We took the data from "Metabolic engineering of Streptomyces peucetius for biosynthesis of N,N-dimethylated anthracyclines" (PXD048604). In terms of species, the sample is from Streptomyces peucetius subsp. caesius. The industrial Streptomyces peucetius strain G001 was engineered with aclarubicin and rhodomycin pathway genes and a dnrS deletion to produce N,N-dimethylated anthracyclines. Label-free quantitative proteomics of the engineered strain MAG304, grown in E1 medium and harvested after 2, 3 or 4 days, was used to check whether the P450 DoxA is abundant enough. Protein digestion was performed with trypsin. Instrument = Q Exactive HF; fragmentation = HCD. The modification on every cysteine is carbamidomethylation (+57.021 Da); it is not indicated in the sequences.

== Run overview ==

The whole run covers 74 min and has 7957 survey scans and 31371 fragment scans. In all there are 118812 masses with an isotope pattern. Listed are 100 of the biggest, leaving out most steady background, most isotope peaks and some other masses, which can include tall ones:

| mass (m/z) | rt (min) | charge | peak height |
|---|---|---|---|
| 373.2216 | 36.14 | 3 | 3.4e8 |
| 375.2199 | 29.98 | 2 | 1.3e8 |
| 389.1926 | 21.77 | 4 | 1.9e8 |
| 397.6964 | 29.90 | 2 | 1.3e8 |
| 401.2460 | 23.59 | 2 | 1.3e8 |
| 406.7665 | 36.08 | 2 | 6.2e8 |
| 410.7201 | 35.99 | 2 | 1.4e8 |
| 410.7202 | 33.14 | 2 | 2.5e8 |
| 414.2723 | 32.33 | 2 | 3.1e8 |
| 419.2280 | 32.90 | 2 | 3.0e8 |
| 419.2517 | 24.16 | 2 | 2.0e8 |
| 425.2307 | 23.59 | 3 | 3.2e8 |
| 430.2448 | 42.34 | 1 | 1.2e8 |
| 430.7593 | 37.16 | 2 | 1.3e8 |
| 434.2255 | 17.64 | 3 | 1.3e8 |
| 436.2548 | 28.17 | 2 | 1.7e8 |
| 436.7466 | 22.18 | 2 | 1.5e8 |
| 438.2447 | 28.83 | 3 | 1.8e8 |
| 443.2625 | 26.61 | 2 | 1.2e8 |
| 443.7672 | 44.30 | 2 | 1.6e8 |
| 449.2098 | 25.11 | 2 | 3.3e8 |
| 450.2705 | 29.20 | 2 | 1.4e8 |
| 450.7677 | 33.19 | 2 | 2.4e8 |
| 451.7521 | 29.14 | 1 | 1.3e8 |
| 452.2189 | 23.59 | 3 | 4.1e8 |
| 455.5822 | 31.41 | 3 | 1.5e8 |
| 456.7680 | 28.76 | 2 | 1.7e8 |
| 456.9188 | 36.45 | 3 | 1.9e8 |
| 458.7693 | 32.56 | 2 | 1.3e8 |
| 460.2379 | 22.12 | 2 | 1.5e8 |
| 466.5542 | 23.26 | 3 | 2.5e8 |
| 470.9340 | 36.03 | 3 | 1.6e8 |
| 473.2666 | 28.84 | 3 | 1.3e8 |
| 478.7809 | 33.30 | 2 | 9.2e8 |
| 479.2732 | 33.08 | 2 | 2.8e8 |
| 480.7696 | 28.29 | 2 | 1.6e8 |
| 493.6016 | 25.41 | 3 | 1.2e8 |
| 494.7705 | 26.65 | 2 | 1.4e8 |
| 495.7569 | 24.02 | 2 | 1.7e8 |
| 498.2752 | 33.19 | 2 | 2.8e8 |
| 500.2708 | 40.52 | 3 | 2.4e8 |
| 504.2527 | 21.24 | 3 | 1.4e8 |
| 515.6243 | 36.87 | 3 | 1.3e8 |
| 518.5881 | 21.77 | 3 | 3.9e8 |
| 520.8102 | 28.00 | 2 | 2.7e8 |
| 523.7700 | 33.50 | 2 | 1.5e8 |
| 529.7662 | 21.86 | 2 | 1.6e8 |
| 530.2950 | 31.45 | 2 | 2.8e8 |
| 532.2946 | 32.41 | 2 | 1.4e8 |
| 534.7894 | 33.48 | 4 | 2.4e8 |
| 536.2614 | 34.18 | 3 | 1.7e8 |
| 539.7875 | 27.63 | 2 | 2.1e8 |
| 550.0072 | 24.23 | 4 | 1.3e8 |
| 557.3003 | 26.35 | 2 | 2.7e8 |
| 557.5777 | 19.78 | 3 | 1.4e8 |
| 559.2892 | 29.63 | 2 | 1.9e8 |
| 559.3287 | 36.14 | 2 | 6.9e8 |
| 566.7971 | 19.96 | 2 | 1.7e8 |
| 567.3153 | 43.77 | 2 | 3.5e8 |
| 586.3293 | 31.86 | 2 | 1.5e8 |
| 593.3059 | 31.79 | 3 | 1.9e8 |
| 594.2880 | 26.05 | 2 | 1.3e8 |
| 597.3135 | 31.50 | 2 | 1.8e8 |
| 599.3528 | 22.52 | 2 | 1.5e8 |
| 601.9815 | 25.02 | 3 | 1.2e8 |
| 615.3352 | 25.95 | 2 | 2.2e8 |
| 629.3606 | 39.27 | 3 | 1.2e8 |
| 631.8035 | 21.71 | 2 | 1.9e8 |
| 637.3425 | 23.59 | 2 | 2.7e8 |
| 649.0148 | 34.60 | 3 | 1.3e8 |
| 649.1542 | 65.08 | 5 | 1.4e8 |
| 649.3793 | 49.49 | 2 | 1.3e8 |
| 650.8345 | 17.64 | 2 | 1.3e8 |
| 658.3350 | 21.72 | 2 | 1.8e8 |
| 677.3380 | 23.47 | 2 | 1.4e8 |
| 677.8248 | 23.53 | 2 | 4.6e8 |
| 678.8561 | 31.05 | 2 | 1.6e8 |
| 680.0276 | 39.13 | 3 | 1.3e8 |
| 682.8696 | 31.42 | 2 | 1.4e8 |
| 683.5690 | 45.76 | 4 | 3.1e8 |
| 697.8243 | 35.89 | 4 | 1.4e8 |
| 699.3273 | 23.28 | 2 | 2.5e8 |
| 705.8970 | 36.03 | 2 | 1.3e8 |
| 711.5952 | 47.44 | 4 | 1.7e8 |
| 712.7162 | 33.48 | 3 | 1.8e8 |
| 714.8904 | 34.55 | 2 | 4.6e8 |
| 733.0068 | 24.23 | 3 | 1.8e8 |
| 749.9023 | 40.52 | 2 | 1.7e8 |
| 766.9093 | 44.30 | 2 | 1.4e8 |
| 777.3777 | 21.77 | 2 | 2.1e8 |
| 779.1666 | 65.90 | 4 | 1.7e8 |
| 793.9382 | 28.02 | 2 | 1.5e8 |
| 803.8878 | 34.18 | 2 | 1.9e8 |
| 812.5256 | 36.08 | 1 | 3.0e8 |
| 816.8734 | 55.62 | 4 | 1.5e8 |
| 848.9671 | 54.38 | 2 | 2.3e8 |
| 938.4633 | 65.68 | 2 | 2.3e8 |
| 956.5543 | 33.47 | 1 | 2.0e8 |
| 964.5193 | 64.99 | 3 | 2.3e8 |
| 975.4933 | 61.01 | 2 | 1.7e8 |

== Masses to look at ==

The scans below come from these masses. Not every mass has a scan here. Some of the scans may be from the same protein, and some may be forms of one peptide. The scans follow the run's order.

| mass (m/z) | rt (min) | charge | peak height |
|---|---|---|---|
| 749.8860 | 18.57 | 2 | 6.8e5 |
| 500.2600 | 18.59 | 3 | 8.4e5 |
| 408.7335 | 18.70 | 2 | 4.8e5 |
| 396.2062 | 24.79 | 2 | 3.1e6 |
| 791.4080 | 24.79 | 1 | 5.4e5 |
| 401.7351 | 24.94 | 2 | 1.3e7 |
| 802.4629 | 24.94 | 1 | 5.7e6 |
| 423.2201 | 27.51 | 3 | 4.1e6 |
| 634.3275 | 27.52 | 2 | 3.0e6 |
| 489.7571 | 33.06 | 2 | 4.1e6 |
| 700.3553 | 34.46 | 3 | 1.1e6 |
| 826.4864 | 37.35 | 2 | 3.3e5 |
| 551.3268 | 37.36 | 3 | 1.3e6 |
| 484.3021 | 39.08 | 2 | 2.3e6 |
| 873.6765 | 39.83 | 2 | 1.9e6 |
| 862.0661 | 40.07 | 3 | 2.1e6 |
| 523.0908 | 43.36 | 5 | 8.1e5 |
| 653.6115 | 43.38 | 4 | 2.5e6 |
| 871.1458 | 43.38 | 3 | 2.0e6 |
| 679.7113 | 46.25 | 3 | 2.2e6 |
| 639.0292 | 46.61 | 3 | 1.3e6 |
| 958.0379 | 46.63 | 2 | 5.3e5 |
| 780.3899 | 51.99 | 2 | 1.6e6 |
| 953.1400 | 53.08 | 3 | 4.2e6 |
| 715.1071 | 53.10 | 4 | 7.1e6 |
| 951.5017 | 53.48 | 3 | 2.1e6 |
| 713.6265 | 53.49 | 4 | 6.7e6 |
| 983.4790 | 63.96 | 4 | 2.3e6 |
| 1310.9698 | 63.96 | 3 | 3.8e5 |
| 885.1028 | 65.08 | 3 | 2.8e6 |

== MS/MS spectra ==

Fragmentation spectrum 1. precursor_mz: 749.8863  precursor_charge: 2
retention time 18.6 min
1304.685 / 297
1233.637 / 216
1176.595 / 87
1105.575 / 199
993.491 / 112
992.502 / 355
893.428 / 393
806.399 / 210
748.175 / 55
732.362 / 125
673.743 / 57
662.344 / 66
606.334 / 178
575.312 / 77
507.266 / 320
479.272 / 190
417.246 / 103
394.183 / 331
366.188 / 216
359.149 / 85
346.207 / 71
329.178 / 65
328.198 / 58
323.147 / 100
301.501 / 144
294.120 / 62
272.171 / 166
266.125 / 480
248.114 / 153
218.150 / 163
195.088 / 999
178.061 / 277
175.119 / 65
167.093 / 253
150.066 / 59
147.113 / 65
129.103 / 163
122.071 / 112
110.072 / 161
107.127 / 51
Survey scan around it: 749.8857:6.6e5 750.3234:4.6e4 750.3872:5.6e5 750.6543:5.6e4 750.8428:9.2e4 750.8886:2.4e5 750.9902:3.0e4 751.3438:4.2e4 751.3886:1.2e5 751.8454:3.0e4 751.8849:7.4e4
What each peak is: y1 +K 147.113; y2 +A 218.150; y3 +Q 346.207; y4 +A 417.246; y6 +GT 575.312; y7 +S 662.344; y9 +GS 806.399; y10 +S 893.428; y11 +V 992.502; y12 +I 1105.575; y14 +GA 1233.637; y15 +A 1304.685; b2 +GH 195.088; b3 +A 266.125; b4 +G 323.147; b5 +A 394.183; b6 +I 507.266; b7 +V 606.334; y1-H2O 129.103; y3-H2O 328.198; y3-NH3 329.178; y8-NH3 732.362; y8-H2O 2+ 366.188; b3-H2O 248.114; a2 167.093; a6 479.272; H immonium 110.072
Peptide call: GHAGAIVSGSSGTAQAK (99%)

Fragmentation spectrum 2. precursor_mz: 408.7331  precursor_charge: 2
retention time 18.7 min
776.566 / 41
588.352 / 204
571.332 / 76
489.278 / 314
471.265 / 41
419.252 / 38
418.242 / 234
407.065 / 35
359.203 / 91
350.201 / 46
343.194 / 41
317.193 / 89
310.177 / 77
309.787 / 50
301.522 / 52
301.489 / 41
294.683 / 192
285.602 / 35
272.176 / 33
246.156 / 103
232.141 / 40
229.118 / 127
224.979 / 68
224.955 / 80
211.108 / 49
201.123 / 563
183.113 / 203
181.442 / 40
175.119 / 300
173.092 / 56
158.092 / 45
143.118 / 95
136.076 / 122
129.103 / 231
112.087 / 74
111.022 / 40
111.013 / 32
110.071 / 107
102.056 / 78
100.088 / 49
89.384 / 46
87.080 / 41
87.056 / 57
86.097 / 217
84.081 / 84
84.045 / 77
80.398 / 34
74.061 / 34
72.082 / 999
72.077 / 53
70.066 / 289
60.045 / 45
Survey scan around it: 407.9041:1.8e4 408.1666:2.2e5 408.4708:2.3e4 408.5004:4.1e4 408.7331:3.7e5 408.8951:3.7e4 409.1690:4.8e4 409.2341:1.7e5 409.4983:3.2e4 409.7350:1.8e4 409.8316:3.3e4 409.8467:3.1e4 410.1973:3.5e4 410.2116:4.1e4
What each peak is: y1 +R 175.119; y2 +A 246.156; y3 +A 317.193; y4 +T 418.242; y5 +A 489.278; y6 +V 588.352; b2 +EV 229.118; y1-NH3 158.092; y5-H2O 471.265; b2-H2O 211.108; b3-H2O 310.177; a1 102.056; a2 201.123; AT internal 173.092; V immonium 72.082; T immonium 74.061; E-H2O immonium 84.045; R-NH3 immonium 112.087
Peptide call: EVVATAAR (99%)

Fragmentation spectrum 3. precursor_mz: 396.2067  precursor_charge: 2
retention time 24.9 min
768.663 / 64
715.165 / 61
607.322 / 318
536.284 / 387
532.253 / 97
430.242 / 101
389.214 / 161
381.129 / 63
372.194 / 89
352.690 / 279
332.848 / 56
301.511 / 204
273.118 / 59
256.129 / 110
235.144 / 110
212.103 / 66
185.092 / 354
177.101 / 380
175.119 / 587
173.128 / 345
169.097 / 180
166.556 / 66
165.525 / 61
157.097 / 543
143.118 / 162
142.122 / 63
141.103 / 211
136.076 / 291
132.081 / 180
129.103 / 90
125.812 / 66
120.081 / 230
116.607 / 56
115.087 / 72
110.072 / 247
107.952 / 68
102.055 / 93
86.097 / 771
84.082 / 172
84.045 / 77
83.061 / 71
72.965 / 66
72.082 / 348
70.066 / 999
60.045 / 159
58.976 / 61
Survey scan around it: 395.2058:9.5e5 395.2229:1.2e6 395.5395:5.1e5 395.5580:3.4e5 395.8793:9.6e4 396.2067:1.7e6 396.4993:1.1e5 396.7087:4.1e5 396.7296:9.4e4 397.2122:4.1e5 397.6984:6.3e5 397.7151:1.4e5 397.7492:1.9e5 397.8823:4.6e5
What each peak is: y1 +R 175.119; y3 +VD 389.214; y4 +F 536.284; y5 +A 607.322; y6 2+ +P 352.690; b2 +SP 185.092; b3 +A 256.129; y2-NH3 273.118; a1 60.045; a2 157.097; PA-CO internal 141.103; PA internal 169.097; P immonium 70.066; V immonium 72.082; F immonium 120.081
Peptide call: SPAFVDR (98%)
From: Aldehyde dehydrogenase (OGH68_33945, A0ABY6IJB9)

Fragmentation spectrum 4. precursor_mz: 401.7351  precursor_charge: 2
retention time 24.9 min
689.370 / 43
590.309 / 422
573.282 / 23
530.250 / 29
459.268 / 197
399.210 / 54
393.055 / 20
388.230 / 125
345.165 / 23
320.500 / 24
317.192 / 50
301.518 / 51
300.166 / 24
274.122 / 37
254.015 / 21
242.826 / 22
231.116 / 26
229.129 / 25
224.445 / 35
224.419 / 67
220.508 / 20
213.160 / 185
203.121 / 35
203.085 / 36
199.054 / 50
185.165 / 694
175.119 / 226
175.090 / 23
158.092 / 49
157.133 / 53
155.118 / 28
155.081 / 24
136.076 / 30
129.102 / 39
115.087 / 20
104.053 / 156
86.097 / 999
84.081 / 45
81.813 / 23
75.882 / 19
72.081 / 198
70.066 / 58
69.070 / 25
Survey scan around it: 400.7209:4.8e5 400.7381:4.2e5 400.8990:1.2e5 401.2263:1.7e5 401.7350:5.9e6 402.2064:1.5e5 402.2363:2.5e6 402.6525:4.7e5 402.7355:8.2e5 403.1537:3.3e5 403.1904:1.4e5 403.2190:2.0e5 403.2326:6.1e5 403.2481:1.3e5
What each peak is: y1 +R 175.119; y3 +AA 317.192; y4 +A 388.230; y5 +A 459.268; y6 +M 590.309; y7 +V 689.370; b2 +IV 213.160; y1-NH3 158.092; y2-NH3 229.129; y3-NH3 300.166; y6-NH3 573.282; a2 185.165; MA-CO internal 175.090; MA internal 203.085; VM-CO internal 203.121; VM internal 231.116; MAA internal 274.122; V immonium 72.081; L/I immonium 86.097; M immonium 104.053
Peptide call: IVMAAAAR (99%)
From: Aldehyde dehydrogenase (OGH68_33945, A0ABY6IJB9)

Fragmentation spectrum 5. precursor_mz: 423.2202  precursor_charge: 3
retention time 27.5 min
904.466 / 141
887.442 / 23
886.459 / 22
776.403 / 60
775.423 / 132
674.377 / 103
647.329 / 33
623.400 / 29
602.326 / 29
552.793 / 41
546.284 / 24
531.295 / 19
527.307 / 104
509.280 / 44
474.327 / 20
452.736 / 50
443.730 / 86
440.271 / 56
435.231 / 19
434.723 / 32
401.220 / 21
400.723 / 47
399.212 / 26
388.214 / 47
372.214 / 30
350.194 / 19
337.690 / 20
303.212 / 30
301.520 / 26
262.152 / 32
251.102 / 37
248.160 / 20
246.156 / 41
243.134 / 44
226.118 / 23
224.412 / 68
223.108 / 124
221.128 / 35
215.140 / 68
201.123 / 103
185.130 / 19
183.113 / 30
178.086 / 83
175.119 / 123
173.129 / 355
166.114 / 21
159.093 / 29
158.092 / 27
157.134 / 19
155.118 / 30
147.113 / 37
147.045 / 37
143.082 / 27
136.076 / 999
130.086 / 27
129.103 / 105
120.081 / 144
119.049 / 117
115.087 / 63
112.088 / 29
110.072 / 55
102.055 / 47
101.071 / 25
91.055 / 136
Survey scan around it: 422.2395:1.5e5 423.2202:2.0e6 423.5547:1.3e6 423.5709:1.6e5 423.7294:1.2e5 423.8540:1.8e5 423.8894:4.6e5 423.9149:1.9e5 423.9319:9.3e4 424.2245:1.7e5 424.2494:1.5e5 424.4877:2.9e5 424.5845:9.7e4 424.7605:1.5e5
What each peak is: y1 +K 147.113; y2 +R 303.212; y3 +H 440.271; y4 +S 527.307; y5 +F 674.377; y5 2+ 337.690; y6 +T 775.423; y6 2+ 388.214; y7 +E 904.466; y7 2+ 452.736; y8 2+ +L 509.280; y9 2+ +S 552.793; b2 +YS 251.102; y1-H2O 129.103; y1-NH3 130.086; y7-H2O 886.459; y7-NH3 887.442; y7-H2O 2+ 443.730; a2 223.108; SL-CO internal 173.129; SL-H2O internal 183.113; SL internal 201.123; LE-CO internal 215.140; LE internal 243.134; E immonium 102.055; H immonium 110.072; R-NH3 immonium 112.088; F immonium 120.081; Y immonium 136.076
Peptide call: YSLETFSHRK (50%) / YSIETFSHRK (50%)
The I/L forms fit the peaks equally well.
From: Aldehyde dehydrogenase (OGH68_33945, A0ABY6IJB9)

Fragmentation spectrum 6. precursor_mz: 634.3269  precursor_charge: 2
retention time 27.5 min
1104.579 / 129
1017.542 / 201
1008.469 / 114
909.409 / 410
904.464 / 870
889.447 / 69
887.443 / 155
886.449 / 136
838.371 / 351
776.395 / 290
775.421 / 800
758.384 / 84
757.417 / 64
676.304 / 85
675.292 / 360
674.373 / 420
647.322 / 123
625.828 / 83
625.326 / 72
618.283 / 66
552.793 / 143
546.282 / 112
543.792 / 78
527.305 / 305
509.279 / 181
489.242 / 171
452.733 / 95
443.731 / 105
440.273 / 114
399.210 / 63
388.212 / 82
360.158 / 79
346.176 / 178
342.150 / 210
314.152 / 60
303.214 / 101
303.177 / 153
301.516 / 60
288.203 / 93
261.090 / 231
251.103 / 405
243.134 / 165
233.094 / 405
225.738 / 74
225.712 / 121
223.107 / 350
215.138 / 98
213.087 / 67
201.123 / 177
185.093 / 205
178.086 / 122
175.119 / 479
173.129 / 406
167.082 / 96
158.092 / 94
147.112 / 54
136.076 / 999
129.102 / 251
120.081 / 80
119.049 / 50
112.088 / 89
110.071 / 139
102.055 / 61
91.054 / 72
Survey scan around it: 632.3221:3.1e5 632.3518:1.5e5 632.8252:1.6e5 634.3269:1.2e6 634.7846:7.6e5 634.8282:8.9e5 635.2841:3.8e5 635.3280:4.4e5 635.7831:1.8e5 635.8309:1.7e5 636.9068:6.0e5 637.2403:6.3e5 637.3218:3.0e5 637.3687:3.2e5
What each peak is: y1 +K 147.112; y2 +R 303.214; y3 +H 440.273; y4 +S 527.305; y5 +F 674.373; y6 +T 775.421; y6 2+ 388.212; y7 +E 904.464; y7 2+ 452.733; y8 +L 1017.542; y8 2+ 509.279; y9 +S 1104.579; y9 2+ 552.793; b2 +YS 251.103; y1-H2O 129.102; y6-H2O 757.417; y7-H2O 886.449; y7-NH3 887.443; y7-H2O 2+ 443.731; y9-H2O 2+ 543.792; b2-H2O 233.094; b3-H2O 346.176; a2 223.107; parent-H2O 2+ 625.326; SL-CO internal 173.129; SL internal 201.123; LE-CO internal 215.138; LE internal 243.134; E immonium 102.055; H immonium 110.071; R-NH3 immonium 112.088; F immonium 120.081; Y immonium 136.076; parent-H2O 2+ iso1 625.828
Peptide call: YSLETFSHRK (50%) / YSIETFSHRK (50%)
The I/L forms fit the peaks equally well.
From: Aldehyde dehydrogenase (OGH68_33945, A0ABY6IJB9)
Likely co-fragmented peptide: EMVAYGEGAADR [z=2] - y1 175.119; b2 261.090; b3 360.158; y5 489.242; y6 618.283; y8 838.371; y9 909.409; y10 1008.469

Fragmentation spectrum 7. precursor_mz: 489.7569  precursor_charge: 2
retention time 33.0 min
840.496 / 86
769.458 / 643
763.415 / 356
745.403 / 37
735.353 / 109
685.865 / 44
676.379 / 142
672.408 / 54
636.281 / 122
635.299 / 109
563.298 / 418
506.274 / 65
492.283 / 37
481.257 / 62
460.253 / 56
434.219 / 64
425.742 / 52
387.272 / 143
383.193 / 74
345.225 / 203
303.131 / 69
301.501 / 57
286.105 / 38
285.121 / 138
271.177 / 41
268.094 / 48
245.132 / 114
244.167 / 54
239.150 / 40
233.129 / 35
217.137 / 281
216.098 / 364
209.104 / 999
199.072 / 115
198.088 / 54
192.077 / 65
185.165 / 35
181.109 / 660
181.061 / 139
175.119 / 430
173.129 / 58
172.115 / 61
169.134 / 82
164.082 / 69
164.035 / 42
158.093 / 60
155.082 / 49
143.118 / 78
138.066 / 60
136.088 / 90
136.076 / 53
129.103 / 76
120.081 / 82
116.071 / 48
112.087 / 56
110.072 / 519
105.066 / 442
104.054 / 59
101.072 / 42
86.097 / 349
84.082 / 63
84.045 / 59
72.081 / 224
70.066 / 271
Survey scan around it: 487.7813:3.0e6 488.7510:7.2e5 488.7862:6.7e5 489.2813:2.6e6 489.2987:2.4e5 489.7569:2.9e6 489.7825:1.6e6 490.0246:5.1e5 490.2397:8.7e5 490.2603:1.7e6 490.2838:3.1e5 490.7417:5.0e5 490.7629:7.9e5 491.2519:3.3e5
What each peak is: y1 +R 175.119; y4 +SMI 506.274; y5 +G 563.298; y6 +I 676.379; y7 +S 763.415; b2 +SQ 216.098; b3 +S 303.131; y1-NH3 158.093; y2-NH3 271.177; y4-NH3 2+ 245.132; y7-H2O 745.403; b2-H2O 198.088; b2-NH3 199.072; b3-H2O 285.121; b3-NH3 286.105; Q-NH3 immonium 84.045; L/I immonium 86.097; Q immonium 101.072; M immonium 104.054; R-NH3 immonium 112.087
Peptide call: SQSIGSMIR (70%) / SQSIGSMLR (30%)
The I/L forms fit the peaks equally well.
Likely co-fragmented peptide: HAPGLDLVR [z=2] - b2 209.104; y3 387.272; y6 672.408; y7 769.458; y8 840.496

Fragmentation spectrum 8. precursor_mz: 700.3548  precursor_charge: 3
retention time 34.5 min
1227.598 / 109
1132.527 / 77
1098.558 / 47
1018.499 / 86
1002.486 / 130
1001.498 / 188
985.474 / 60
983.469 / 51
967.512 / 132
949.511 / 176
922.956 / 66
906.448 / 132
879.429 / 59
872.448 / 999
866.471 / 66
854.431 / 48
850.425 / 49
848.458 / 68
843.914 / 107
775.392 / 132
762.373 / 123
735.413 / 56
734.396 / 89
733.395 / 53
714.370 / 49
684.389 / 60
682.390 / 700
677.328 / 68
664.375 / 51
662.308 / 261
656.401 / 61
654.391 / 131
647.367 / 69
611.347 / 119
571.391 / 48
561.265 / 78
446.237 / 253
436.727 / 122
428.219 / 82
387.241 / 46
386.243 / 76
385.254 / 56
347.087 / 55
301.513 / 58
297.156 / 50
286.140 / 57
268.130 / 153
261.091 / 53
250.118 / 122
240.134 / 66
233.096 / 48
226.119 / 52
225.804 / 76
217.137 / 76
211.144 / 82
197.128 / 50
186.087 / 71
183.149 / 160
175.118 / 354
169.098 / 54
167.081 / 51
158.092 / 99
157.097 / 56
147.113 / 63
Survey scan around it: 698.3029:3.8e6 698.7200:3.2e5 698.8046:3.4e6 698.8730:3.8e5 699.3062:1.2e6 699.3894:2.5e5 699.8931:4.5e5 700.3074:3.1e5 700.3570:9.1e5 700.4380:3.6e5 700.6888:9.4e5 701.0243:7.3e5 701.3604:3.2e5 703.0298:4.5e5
What each peak is: y1 +R 175.118; y4 +EAA 446.237; y5 +D 561.265; y6 +T 662.308; y7 +L 775.392; y8 +P 872.448; y8 2+ 436.727; y9 +E 1001.498; y10 +M 1132.527; b10 866.471; b11 +T 967.512; b12 +M 1098.558; b13 +E 1227.598; y1-NH3 158.092; y4-H2O 428.219; y8-H2O 854.431; y9-H2O 983.469; b10-H2O 848.458; b11-H2O 949.511; AP internal 169.098; PL-CO internal 183.149; PL internal 211.144; PAG internal 226.119; TM internal 233.096; APA internal 240.134; ME internal 261.091; APAG internal 297.156
Peptide call: KATAPAGAPTTMEPLTDEAAR (90%)

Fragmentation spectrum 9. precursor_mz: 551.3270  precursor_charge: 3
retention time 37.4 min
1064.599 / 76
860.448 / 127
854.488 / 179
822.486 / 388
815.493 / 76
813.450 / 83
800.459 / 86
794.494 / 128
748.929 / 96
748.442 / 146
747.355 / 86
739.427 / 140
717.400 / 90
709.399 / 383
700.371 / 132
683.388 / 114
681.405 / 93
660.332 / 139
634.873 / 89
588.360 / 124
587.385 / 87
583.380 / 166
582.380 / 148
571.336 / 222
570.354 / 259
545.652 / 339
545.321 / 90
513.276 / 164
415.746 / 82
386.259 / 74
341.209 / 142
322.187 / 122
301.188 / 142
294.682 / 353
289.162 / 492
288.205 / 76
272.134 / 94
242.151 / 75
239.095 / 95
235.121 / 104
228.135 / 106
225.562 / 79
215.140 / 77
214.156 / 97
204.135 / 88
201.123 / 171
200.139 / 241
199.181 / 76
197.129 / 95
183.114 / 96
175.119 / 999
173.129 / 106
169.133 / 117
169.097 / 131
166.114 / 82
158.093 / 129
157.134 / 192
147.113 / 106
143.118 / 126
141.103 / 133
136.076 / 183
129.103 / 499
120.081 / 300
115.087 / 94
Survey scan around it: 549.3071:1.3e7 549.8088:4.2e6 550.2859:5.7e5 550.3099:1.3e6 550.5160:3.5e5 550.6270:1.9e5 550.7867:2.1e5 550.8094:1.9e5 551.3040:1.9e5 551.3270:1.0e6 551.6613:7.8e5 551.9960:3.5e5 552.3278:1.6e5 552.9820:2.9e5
What each peak is: y1 +R 175.119; y2 2+ +R 166.114; y5 +GTV 588.360; y5 2+ 294.682; y6 +E 717.400; y7 2+ +L 415.746; y10 2+ +PVL 570.354; y11 2+ +E 634.873; b2 +NL 228.135; b4 +RE 513.276; b6 +PV 709.399; b7 +L 822.486; b9 +LE 1064.599; b13 2+ 739.427; y1-NH3 158.093; y5-NH3 571.336; y6-NH3 700.371; y7-NH3 813.450; a2 200.139; a6 681.405; a7 794.494; parent-H2O 3+ 545.321; parent-NH3 3+ 545.652; PV-CO internal 169.133; TV-CO internal 173.129; TV-H2O internal 183.114; PV internal 197.129; TV internal 201.123
Peptide call: NLREPVLLEGTVRR (99%)

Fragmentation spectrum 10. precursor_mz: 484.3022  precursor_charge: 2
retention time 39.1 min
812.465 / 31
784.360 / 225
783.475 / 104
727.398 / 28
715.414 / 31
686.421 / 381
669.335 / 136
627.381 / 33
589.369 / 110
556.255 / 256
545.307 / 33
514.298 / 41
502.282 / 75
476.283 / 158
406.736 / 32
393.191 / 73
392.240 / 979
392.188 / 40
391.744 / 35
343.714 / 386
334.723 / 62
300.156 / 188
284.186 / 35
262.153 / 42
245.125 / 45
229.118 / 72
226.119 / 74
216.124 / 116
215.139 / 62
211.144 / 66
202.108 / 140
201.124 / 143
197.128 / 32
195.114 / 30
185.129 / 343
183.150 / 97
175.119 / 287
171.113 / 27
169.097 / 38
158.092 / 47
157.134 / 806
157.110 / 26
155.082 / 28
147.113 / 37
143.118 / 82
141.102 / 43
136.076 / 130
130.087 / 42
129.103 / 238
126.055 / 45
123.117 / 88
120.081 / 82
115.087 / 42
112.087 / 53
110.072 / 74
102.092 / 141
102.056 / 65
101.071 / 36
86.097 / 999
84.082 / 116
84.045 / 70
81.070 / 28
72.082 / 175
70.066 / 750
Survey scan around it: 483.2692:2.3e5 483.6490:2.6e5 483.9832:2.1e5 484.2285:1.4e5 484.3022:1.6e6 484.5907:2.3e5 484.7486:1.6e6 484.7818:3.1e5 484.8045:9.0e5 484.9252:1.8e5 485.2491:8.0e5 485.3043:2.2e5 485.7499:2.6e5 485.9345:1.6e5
What each peak is: y1 +R 175.119; y2 +S 262.153; y4 +TI 476.283; y5 +L 589.369; y6 +P 686.421; y6 2+ 343.714; y7 +P 783.475; y7 2+ 392.240; b2 +IA 185.129; y1-H2O 157.110; y1-NH3 158.092; y2-NH3 245.125; a2 157.134; AP-CO internal 141.102; AP internal 169.097; PL-CO internal 183.150; PP internal 195.114; LT-H2O internal 197.128; IS internal 201.124; PL internal 211.144; LT internal 215.139; P immonium 70.066; L/I immonium 86.097; R-NH3 immonium 112.087
Peptide call: IAPPLTISR (99%)

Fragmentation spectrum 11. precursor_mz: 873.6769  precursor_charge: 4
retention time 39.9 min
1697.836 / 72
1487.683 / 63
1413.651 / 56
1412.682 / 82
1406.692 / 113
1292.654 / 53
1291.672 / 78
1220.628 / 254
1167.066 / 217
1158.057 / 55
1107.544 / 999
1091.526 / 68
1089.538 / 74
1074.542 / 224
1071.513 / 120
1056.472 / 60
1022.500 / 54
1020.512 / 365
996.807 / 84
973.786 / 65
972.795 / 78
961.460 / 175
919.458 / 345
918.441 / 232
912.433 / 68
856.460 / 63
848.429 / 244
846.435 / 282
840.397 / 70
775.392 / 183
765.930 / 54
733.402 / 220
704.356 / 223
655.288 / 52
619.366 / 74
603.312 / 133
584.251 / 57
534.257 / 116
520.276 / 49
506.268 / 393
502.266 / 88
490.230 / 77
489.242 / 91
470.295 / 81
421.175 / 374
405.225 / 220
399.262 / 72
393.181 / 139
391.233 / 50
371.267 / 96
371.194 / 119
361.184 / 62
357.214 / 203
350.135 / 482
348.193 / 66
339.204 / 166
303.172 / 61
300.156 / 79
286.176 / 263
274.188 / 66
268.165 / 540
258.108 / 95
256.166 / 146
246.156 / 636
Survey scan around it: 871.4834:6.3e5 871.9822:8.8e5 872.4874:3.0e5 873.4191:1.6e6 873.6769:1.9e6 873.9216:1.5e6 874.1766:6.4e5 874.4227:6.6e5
What each peak is: none
Peptide call: unidentified

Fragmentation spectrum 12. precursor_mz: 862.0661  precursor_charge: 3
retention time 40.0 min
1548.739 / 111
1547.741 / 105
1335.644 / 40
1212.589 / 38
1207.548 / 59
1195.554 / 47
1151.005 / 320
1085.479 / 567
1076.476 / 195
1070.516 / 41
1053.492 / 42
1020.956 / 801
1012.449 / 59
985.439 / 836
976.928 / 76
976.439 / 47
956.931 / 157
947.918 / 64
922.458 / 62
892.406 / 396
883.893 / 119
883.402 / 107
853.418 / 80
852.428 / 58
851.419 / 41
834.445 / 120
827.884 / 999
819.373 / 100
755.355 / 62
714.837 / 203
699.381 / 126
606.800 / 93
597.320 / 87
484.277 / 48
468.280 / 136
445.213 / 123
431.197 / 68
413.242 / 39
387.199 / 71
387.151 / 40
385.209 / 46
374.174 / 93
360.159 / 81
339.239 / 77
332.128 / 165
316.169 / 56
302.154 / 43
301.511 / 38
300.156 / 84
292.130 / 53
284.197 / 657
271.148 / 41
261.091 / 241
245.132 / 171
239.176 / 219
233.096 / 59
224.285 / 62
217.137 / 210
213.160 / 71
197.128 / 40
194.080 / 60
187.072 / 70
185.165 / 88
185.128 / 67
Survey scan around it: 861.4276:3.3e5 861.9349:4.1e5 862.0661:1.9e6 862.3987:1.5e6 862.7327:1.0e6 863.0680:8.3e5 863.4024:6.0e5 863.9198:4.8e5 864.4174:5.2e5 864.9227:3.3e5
What each peak is: none
Peptide call: none found

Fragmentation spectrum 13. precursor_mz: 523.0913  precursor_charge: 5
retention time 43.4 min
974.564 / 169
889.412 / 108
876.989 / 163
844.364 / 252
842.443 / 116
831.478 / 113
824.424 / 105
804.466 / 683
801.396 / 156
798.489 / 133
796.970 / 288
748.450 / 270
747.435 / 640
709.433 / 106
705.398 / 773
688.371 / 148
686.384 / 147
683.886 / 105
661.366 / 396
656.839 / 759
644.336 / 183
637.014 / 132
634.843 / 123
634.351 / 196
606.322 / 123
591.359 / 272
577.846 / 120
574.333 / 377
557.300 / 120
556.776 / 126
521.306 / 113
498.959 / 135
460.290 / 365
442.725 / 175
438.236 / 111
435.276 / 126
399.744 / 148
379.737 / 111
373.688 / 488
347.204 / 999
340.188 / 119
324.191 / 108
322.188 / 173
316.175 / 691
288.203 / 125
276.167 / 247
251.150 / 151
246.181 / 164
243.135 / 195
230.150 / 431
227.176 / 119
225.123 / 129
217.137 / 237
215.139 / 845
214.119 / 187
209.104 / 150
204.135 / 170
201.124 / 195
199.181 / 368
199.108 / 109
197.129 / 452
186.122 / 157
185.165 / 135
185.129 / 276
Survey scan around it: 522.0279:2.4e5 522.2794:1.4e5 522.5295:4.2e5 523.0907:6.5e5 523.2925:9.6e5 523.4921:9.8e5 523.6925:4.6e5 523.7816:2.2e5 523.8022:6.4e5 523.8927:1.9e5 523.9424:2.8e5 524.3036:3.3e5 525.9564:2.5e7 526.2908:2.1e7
What each peak is: y2 +TR 276.167; y3 +A 347.204; y4 +I 460.290; y5 +N 574.333; y6 +S 661.366; b2 +LL 227.176; b4 +AH 435.276; b9 2+ 521.306; b10 2+ +I 577.846; b13 2+ +PLE 747.435; b14 2+ +V 796.970; b15 2+ +C 876.989; y6-NH3 644.336; y8-NH3 842.443; a2 199.181; LAH internal 322.188; PLE internal 340.188
Peptide call: LLAHLAEHRIPLEVCPTSNIATR (99%)

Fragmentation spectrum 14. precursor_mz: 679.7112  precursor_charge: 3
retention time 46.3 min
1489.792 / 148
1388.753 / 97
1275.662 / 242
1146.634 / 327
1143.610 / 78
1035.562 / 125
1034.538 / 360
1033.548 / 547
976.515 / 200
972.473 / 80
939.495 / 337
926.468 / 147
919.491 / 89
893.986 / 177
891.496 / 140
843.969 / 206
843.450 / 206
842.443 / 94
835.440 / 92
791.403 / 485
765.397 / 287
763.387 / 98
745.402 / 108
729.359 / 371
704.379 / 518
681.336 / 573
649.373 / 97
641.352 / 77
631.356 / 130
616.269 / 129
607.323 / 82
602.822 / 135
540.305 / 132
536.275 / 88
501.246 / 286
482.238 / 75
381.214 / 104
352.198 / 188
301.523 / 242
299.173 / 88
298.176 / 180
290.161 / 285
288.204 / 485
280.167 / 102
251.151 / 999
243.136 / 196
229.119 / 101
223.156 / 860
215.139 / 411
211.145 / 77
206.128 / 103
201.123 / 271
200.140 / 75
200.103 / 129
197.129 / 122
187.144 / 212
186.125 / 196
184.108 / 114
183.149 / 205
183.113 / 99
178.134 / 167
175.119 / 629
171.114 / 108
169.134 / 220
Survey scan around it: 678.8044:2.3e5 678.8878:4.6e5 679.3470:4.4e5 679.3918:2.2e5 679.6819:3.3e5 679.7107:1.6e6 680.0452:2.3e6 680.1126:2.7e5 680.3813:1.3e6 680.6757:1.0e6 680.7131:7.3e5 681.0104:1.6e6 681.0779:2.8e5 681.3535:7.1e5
Compared with scan 3, this peptide measures about 1245.71 Da heavier. Shared peaks include that scan's y1, y4 and y5.
What each peak is: y1 +R 175.119; y4 +FVD 536.275; y5 +A 607.323; y6 +P 704.379; y7 +S 791.403; y8 +K 919.491; y9 +G 976.515; y10 +G 1033.548; y11 +L 1146.634; y12 +E 1275.662; y13 +L 1388.753; y14 +T 1489.792; y14 2+ 745.402; y16 2+ +PV 843.450; y17 2+ +T 893.986; b2 +HL 251.151; b3 +T 352.198; b6 +PVT 649.373; b8 +LE 891.496; b6-H2O 631.356; a2 223.156; PV-CO internal 169.134; LG internal 171.114; VT-H2O internal 183.113; GK internal 186.125; LT-CO internal 187.144; PV internal 197.129; VT internal 201.123; LT internal 215.139; TPV-H2O internal 280.167; TPV internal 298.176; PVTLE internal 540.305
Peptide call: HLTPVTLELGGKSPAFVDR (99%)
From: Aldehyde dehydrogenase (OGH68_33945, A0ABY6IJB9)

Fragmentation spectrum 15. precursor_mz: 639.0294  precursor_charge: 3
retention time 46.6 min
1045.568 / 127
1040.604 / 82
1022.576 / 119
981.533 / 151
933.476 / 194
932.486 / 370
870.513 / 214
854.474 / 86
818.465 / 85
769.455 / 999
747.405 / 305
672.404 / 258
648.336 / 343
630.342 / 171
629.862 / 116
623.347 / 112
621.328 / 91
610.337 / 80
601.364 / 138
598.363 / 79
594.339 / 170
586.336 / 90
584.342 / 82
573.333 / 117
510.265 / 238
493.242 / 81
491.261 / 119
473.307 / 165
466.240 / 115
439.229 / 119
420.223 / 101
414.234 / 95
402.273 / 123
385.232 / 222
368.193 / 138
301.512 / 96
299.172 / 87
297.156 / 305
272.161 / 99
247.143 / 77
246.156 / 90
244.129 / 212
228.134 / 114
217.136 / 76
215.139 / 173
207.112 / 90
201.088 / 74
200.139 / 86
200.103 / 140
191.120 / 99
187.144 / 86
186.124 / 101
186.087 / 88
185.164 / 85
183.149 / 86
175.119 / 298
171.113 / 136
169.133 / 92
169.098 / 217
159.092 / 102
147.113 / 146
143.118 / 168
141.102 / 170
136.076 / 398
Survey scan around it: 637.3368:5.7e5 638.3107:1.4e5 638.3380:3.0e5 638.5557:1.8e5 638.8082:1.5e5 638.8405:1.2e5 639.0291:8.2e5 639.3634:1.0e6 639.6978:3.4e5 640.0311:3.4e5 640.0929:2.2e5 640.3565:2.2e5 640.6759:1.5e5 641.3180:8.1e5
What each peak is: y1 +K 147.113; y4 +AAL 402.273; y5 +A 473.307; y6 +Q 601.364; y7 +A 672.404; y8 +P 769.455; y8 2+ 385.232; y9 +T 870.513; y11 +GL 1040.604; b2 +KG 186.124; b4 +EV 414.234; b6 +SF 648.336; b7 +V 747.405; b9 +QG 932.486; b10 +L 1045.568; y6-NH3 584.342; b2-NH3 169.098; b3-H2O 297.156; GL-CO internal 143.118; GL internal 171.113; QG internal 186.087; LT-CO internal 187.144; AQ internal 200.103; VQ-CO internal 200.139; LT internal 215.139; VQ internal 228.134; FV internal 247.143; GLT internal 272.161; QGL internal 299.172; PAQA internal 368.193; PAQAA internal 439.229; PAQAAA internal 510.265
Peptide call: KGEVSFVQGLTPAQAAALK (99%)

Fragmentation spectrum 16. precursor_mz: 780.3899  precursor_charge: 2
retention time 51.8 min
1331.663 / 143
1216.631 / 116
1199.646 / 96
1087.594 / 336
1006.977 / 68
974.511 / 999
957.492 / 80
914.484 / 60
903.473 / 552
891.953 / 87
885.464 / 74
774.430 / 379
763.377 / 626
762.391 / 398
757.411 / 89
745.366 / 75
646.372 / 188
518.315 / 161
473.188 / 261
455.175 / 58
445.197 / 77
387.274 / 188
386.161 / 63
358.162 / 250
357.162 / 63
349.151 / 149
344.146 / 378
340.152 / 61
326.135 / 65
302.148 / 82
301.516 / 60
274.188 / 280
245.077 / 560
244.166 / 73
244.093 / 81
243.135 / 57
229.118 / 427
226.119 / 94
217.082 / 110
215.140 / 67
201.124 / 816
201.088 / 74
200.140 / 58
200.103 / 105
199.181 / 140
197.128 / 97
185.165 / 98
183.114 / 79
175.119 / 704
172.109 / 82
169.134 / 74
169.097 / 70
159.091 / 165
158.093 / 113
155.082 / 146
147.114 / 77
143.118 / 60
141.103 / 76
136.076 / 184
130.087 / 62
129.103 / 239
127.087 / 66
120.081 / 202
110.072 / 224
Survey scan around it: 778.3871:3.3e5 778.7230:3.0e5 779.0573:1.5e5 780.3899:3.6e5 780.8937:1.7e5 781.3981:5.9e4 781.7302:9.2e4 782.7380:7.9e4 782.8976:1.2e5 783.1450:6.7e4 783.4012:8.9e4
What each peak is: y1 +R 175.119; y2 +V 274.188; y3 +L 387.274; y4 +M 518.315; y5 +Q 646.372; y6 +Q 774.430; y7 +E 903.473; y8 +A 974.511; y9 +L 1087.594; y10 +E 1216.631; y11 +D 1331.663; b2 +DL 229.118; b3 +D 344.146; b4 +E 473.188; y1-NH3 158.093; y6-NH3 757.411; y7-H2O 885.464; y8-NH3 957.492; b3-H2O 326.135; b4-H2O 455.175; a2 201.124; AE internal 201.088; EL-CO internal 215.140; DE-CO internal 217.082; EL internal 243.135; DE internal 245.077; LDE-H2O internal 340.152; LDE internal 358.162
Peptide call: DLDELAEQQMLVR (99%)
From: DeoR/GlpR family DNA-binding transcription regulator (OGH68_34275, A0ABY6IG87)

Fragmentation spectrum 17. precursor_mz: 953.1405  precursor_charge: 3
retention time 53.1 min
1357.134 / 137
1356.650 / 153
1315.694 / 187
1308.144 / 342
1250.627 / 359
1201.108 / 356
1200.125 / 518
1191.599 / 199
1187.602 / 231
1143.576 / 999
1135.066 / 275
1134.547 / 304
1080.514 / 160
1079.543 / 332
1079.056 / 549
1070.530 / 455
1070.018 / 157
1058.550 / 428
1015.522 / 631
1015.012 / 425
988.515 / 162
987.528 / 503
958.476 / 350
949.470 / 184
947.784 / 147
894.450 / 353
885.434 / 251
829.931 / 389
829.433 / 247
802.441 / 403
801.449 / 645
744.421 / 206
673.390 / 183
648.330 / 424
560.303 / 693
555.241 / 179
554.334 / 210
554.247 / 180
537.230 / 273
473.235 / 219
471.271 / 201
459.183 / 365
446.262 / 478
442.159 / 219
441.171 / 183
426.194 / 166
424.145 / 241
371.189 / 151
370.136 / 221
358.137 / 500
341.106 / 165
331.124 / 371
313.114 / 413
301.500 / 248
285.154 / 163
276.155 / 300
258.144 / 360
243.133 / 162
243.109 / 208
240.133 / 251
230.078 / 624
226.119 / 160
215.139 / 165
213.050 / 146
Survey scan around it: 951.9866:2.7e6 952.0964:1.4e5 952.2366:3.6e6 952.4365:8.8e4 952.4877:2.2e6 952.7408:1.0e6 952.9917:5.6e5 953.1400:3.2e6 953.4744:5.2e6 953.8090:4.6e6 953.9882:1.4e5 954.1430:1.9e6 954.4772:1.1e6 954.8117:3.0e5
What each peak is: y2 +EK 276.155; y4 +GL 446.262; y5 +N 560.303; y6 +I 673.390; y7 +A 744.421; y8 +G 801.449; y9 +W 987.528; y10 +A 1058.550; y11 +E 1187.602; y12 +K 1315.694; y15 2+ +ARD 829.433; y17 2+ +EE 958.476; y18 2+ +L 1015.012; y19 2+ +Q 1079.056; y20 2+ +E 1143.576; y21 2+ +L 1200.125; y22 2+ +T 1250.627; y23 2+ +D 1308.144; b3 +GAN 243.109; b4 +D 358.137; b5 +T 459.183; y2-H2O 258.144; y16-NH3 2+ 885.434; y17-H2O 2+ 949.470; y19-NH3 2+ 1070.530; y20-H2O 2+ 1134.547; y20-NH3 2+ 1135.066; y21-NH3 2+ 1191.599; y24-NH3 2+ 1356.650; b4-NH3 341.106; b5-H2O 441.171; b5-NH3 442.159; b6-H2O 554.247; b6-NH3 555.241; TL internal 215.139; ND internal 230.078; LE internal 243.133; ING internal 285.154; NDT-H2O internal 313.114; NDT internal 331.124; LEQ internal 371.189; y15 2+ iso1 829.931; y18 2+ iso1 1015.522
Peptide call: GANDTLEQLEEARDKEAWGAINGLEK (99%)

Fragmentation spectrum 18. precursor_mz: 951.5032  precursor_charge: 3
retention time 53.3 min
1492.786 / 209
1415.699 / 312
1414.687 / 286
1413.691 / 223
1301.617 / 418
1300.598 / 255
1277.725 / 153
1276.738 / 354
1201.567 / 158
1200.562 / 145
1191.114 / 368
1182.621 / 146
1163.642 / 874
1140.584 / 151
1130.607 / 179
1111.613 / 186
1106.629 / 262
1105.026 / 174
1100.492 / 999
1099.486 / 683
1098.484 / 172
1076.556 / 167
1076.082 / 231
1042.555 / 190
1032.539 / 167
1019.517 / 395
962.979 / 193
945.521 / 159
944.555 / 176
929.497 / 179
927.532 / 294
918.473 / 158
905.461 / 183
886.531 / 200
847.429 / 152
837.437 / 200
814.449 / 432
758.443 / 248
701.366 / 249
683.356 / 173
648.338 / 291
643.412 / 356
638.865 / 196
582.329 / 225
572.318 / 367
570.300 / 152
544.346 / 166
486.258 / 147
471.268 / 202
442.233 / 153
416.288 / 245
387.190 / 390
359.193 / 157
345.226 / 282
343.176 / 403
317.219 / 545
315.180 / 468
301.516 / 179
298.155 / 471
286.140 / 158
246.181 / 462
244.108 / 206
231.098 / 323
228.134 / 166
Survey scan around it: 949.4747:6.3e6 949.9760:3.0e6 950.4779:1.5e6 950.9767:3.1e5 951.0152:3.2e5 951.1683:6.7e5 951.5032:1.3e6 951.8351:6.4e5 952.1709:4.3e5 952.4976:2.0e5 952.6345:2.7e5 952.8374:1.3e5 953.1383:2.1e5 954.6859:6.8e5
What each peak is: y2 +VK 246.181; y3 +A 317.219; y4 +V 416.288; y5 +Q 544.346; y6 +V 643.412; y7 +D 758.443; y8 +K 886.531; y10 +GY 1106.629; y11 +G 1163.642; y11 2+ 582.329; y12 +L 1276.738; y12 2+ 638.865; y14 +SE 1492.786; y17 2+ +STE 905.461; y18 2+ +D 962.979; y19 2+ +I 1019.517; y20 2+ +I 1076.082; y21 2+ +E 1140.584; y22 2+ +T 1191.114; b3 +VGW 343.176; b4 +K 471.268; b5 +T 572.318; b6 +E 701.366; b7 +I 814.449; b8 +I 927.532; b9 +D 1042.555; b20 2+ 1105.026; b6-H2O 683.356; a3 315.180; VQ internal 228.134; TE internal 231.098; GW internal 244.108; KTE internal 359.193; SELG internal 387.190; DVQV internal 442.233
Peptide call: VGWKTEIIDSTESELGGYKDVQVAVK picked at isotope +1 (99%)

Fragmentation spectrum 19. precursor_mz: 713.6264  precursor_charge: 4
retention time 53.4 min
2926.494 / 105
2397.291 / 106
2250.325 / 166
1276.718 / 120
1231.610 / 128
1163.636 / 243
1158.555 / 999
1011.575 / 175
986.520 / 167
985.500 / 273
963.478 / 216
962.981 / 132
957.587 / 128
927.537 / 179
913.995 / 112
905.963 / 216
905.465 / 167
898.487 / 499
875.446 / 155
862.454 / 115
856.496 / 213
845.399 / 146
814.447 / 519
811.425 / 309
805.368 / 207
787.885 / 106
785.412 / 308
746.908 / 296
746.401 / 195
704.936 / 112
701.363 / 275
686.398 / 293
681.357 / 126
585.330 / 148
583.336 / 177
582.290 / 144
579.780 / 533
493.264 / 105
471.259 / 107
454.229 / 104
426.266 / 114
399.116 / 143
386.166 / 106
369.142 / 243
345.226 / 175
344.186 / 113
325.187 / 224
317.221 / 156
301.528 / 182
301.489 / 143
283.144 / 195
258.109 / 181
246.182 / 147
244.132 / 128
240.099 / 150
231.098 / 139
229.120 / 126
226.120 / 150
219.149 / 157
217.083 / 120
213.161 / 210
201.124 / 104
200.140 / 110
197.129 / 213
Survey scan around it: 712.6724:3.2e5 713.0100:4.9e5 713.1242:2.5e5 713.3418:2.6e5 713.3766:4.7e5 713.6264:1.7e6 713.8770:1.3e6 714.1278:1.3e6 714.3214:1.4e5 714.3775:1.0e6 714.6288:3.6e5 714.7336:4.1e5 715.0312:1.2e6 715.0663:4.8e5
What each peak is: y2 +VK 246.182; y3 +A 317.221; y11 1163.636; y12 +L 1276.718; y14 2+ +SE 746.908; y15 2+ +E 811.425; y17 2+ +ST 905.465; y18 2+ +D 962.981; b6 701.363; b7 +I 814.447; b8 +I 927.537; KDVQ internal 471.259; y17 2+ iso1 905.963; y18 2+ iso1 963.478
Peptide call: VGWKTEIIDSTESELGGYKDVQVAVK (90%)

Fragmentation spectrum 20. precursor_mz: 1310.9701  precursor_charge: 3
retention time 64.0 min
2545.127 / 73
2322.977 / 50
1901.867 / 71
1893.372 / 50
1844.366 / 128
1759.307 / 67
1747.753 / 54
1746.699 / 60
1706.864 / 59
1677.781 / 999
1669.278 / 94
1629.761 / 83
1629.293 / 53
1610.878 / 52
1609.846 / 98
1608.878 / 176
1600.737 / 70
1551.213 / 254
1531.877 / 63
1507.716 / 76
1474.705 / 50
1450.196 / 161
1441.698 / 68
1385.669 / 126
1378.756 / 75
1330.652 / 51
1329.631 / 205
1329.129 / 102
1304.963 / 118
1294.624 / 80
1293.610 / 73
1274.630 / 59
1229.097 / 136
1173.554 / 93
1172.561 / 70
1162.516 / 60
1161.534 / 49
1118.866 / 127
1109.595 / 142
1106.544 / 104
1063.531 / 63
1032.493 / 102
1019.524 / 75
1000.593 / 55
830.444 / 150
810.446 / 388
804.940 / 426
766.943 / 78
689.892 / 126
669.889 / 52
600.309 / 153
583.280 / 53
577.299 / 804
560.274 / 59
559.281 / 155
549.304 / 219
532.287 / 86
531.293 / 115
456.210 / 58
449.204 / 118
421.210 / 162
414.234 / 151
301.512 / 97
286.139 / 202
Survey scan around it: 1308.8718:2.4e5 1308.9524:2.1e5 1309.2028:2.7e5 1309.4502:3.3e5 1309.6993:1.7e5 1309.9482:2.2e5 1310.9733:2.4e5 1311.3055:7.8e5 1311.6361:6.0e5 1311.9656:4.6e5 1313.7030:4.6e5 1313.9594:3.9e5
What each peak is: y5 600.309; y7 +PI 810.446; y10 +GLE 1109.595; y12 +LR 1378.756; y12 2+ 689.892; y14 +TE 1608.878; y14 2+ 804.940; y18 2+ 1019.524; y20 2+ +SS 1106.544; y22 2+ +NM 1229.097; y23 2+ +E 1293.610; y24 2+ +A 1329.129; y25 2+ +L 1385.669; y26 2+ +E 1450.196; y27 2+ +D 1507.716; y28 2+ +S 1551.213; y29 2+ +V 1600.737; y30 2+ +G 1629.293; y31 2+ +P 1677.781; y32 2+ +Y 1759.307; y34 2+ +GL 1844.366; y35 2+ +N(deam) 1901.867; b4 414.234; b5 +Y 577.299; b8 +PGV 830.444; b10 +SD 1032.493; b11 +E 1161.534; b12 +L 1274.630; b14 +AE 1474.705; b22 2322.977; y5-NH3 583.280; y15-NH3 1706.864; y26-NH3 2+ 1441.698; y31-NH3 2+ 1669.278; y35-NH3 2+ 1893.372; b5-H2O 559.281; b5-NH3 560.274; a5 549.304; parent-H2O 3+ 1304.963; N(deam)GL internal 286.139; N(deam)GLY internal 449.204; PGVSD internal 456.210; y24 2+ iso1 1329.631
Peptide call: KN(deam)GLYPGVSDELAENMSSGWADTELRGLEPIPQAER (98%)

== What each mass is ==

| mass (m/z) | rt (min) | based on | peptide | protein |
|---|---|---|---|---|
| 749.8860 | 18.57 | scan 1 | GHAGAIVSGSSGTAQAK | - |
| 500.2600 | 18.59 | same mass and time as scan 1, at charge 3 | GHAGAIVSGSSGTAQAK | - |
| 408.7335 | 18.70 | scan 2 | EVVATAAR | - |
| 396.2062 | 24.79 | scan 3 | SPAFVDR | Aldehyde dehydrogenase (A0ABY6IJB9) |
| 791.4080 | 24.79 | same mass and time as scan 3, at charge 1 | SPAFVDR | Aldehyde dehydrogenase (A0ABY6IJB9) |
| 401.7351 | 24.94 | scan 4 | IVMAAAAR | Aldehyde dehydrogenase (A0ABY6IJB9) |
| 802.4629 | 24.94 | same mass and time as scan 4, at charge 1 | IVMAAAAR | Aldehyde dehydrogenase (A0ABY6IJB9) |
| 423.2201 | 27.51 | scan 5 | YSLETFSHRK (I or L uncertain) | Aldehyde dehydrogenase (A0ABY6IJB9) |
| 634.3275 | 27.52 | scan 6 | YSLETFSHRK (I or L uncertain) | Aldehyde dehydrogenase (A0ABY6IJB9) |
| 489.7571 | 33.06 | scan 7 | SQSIGSMIR (I or L uncertain) | - |
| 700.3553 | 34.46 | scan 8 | KATAPAGAPTTMEPLTDEAAR | - |
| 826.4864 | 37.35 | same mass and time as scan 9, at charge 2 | NLREPVLLEGTVRR | - |
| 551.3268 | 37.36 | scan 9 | NLREPVLLEGTVRR | - |
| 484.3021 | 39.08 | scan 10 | IAPPLTISR | - |
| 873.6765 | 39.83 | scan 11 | unknown | - |
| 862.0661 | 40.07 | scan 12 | unknown | - |
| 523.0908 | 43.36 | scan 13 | LLAHLAEHRIPLEVCPTSNIATR | - |
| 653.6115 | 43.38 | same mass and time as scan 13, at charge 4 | LLAHLAEHRIPLEVCPTSNIATR | - |
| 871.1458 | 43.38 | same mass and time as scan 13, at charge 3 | LLAHLAEHRIPLEVCPTSNIATR | - |
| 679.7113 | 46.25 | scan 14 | HLTPVTLELGGKSPAFVDR | Aldehyde dehydrogenase (A0ABY6IJB9) |
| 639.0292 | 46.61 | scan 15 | KGEVSFVQGLTPAQAAALK | - |
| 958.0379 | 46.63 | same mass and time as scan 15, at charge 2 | KGEVSFVQGLTPAQAAALK | - |
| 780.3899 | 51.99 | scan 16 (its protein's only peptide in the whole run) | DLDELAEQQMLVR | DeoR/GlpR family DNA-binding transcription regulator (A0ABY6IG87) (rests on one peptide) |
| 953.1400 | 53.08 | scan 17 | GANDTLEQLEEARDKEAWGAINGLEK | - |
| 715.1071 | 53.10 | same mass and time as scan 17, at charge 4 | GANDTLEQLEEARDKEAWGAINGLEK | - |
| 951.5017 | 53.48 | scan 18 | VGWKTEIIDSTESELGGYKDVQVAVK picked at isotope +1 | - |
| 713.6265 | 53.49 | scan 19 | VGWKTEIIDSTESELGGYKDVQVAVK | - |
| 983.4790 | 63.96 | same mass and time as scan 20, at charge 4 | KN(deam)GLYPGVSDELAENMSSGWADTELRGLEPIPQAER | - |
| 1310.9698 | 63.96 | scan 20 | KN(deam)GLYPGVSDELAENMSSGWADTELRGLEPIPQAER | - |
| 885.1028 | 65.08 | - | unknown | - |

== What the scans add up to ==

- Scans 3, 4, 5, 6 and 14: 4 peptides of Aldehyde dehydrogenase (OGH68_33945, A0ABY6IJB9). These scans cover residues 200-226 and 422-431 of its 439 residues.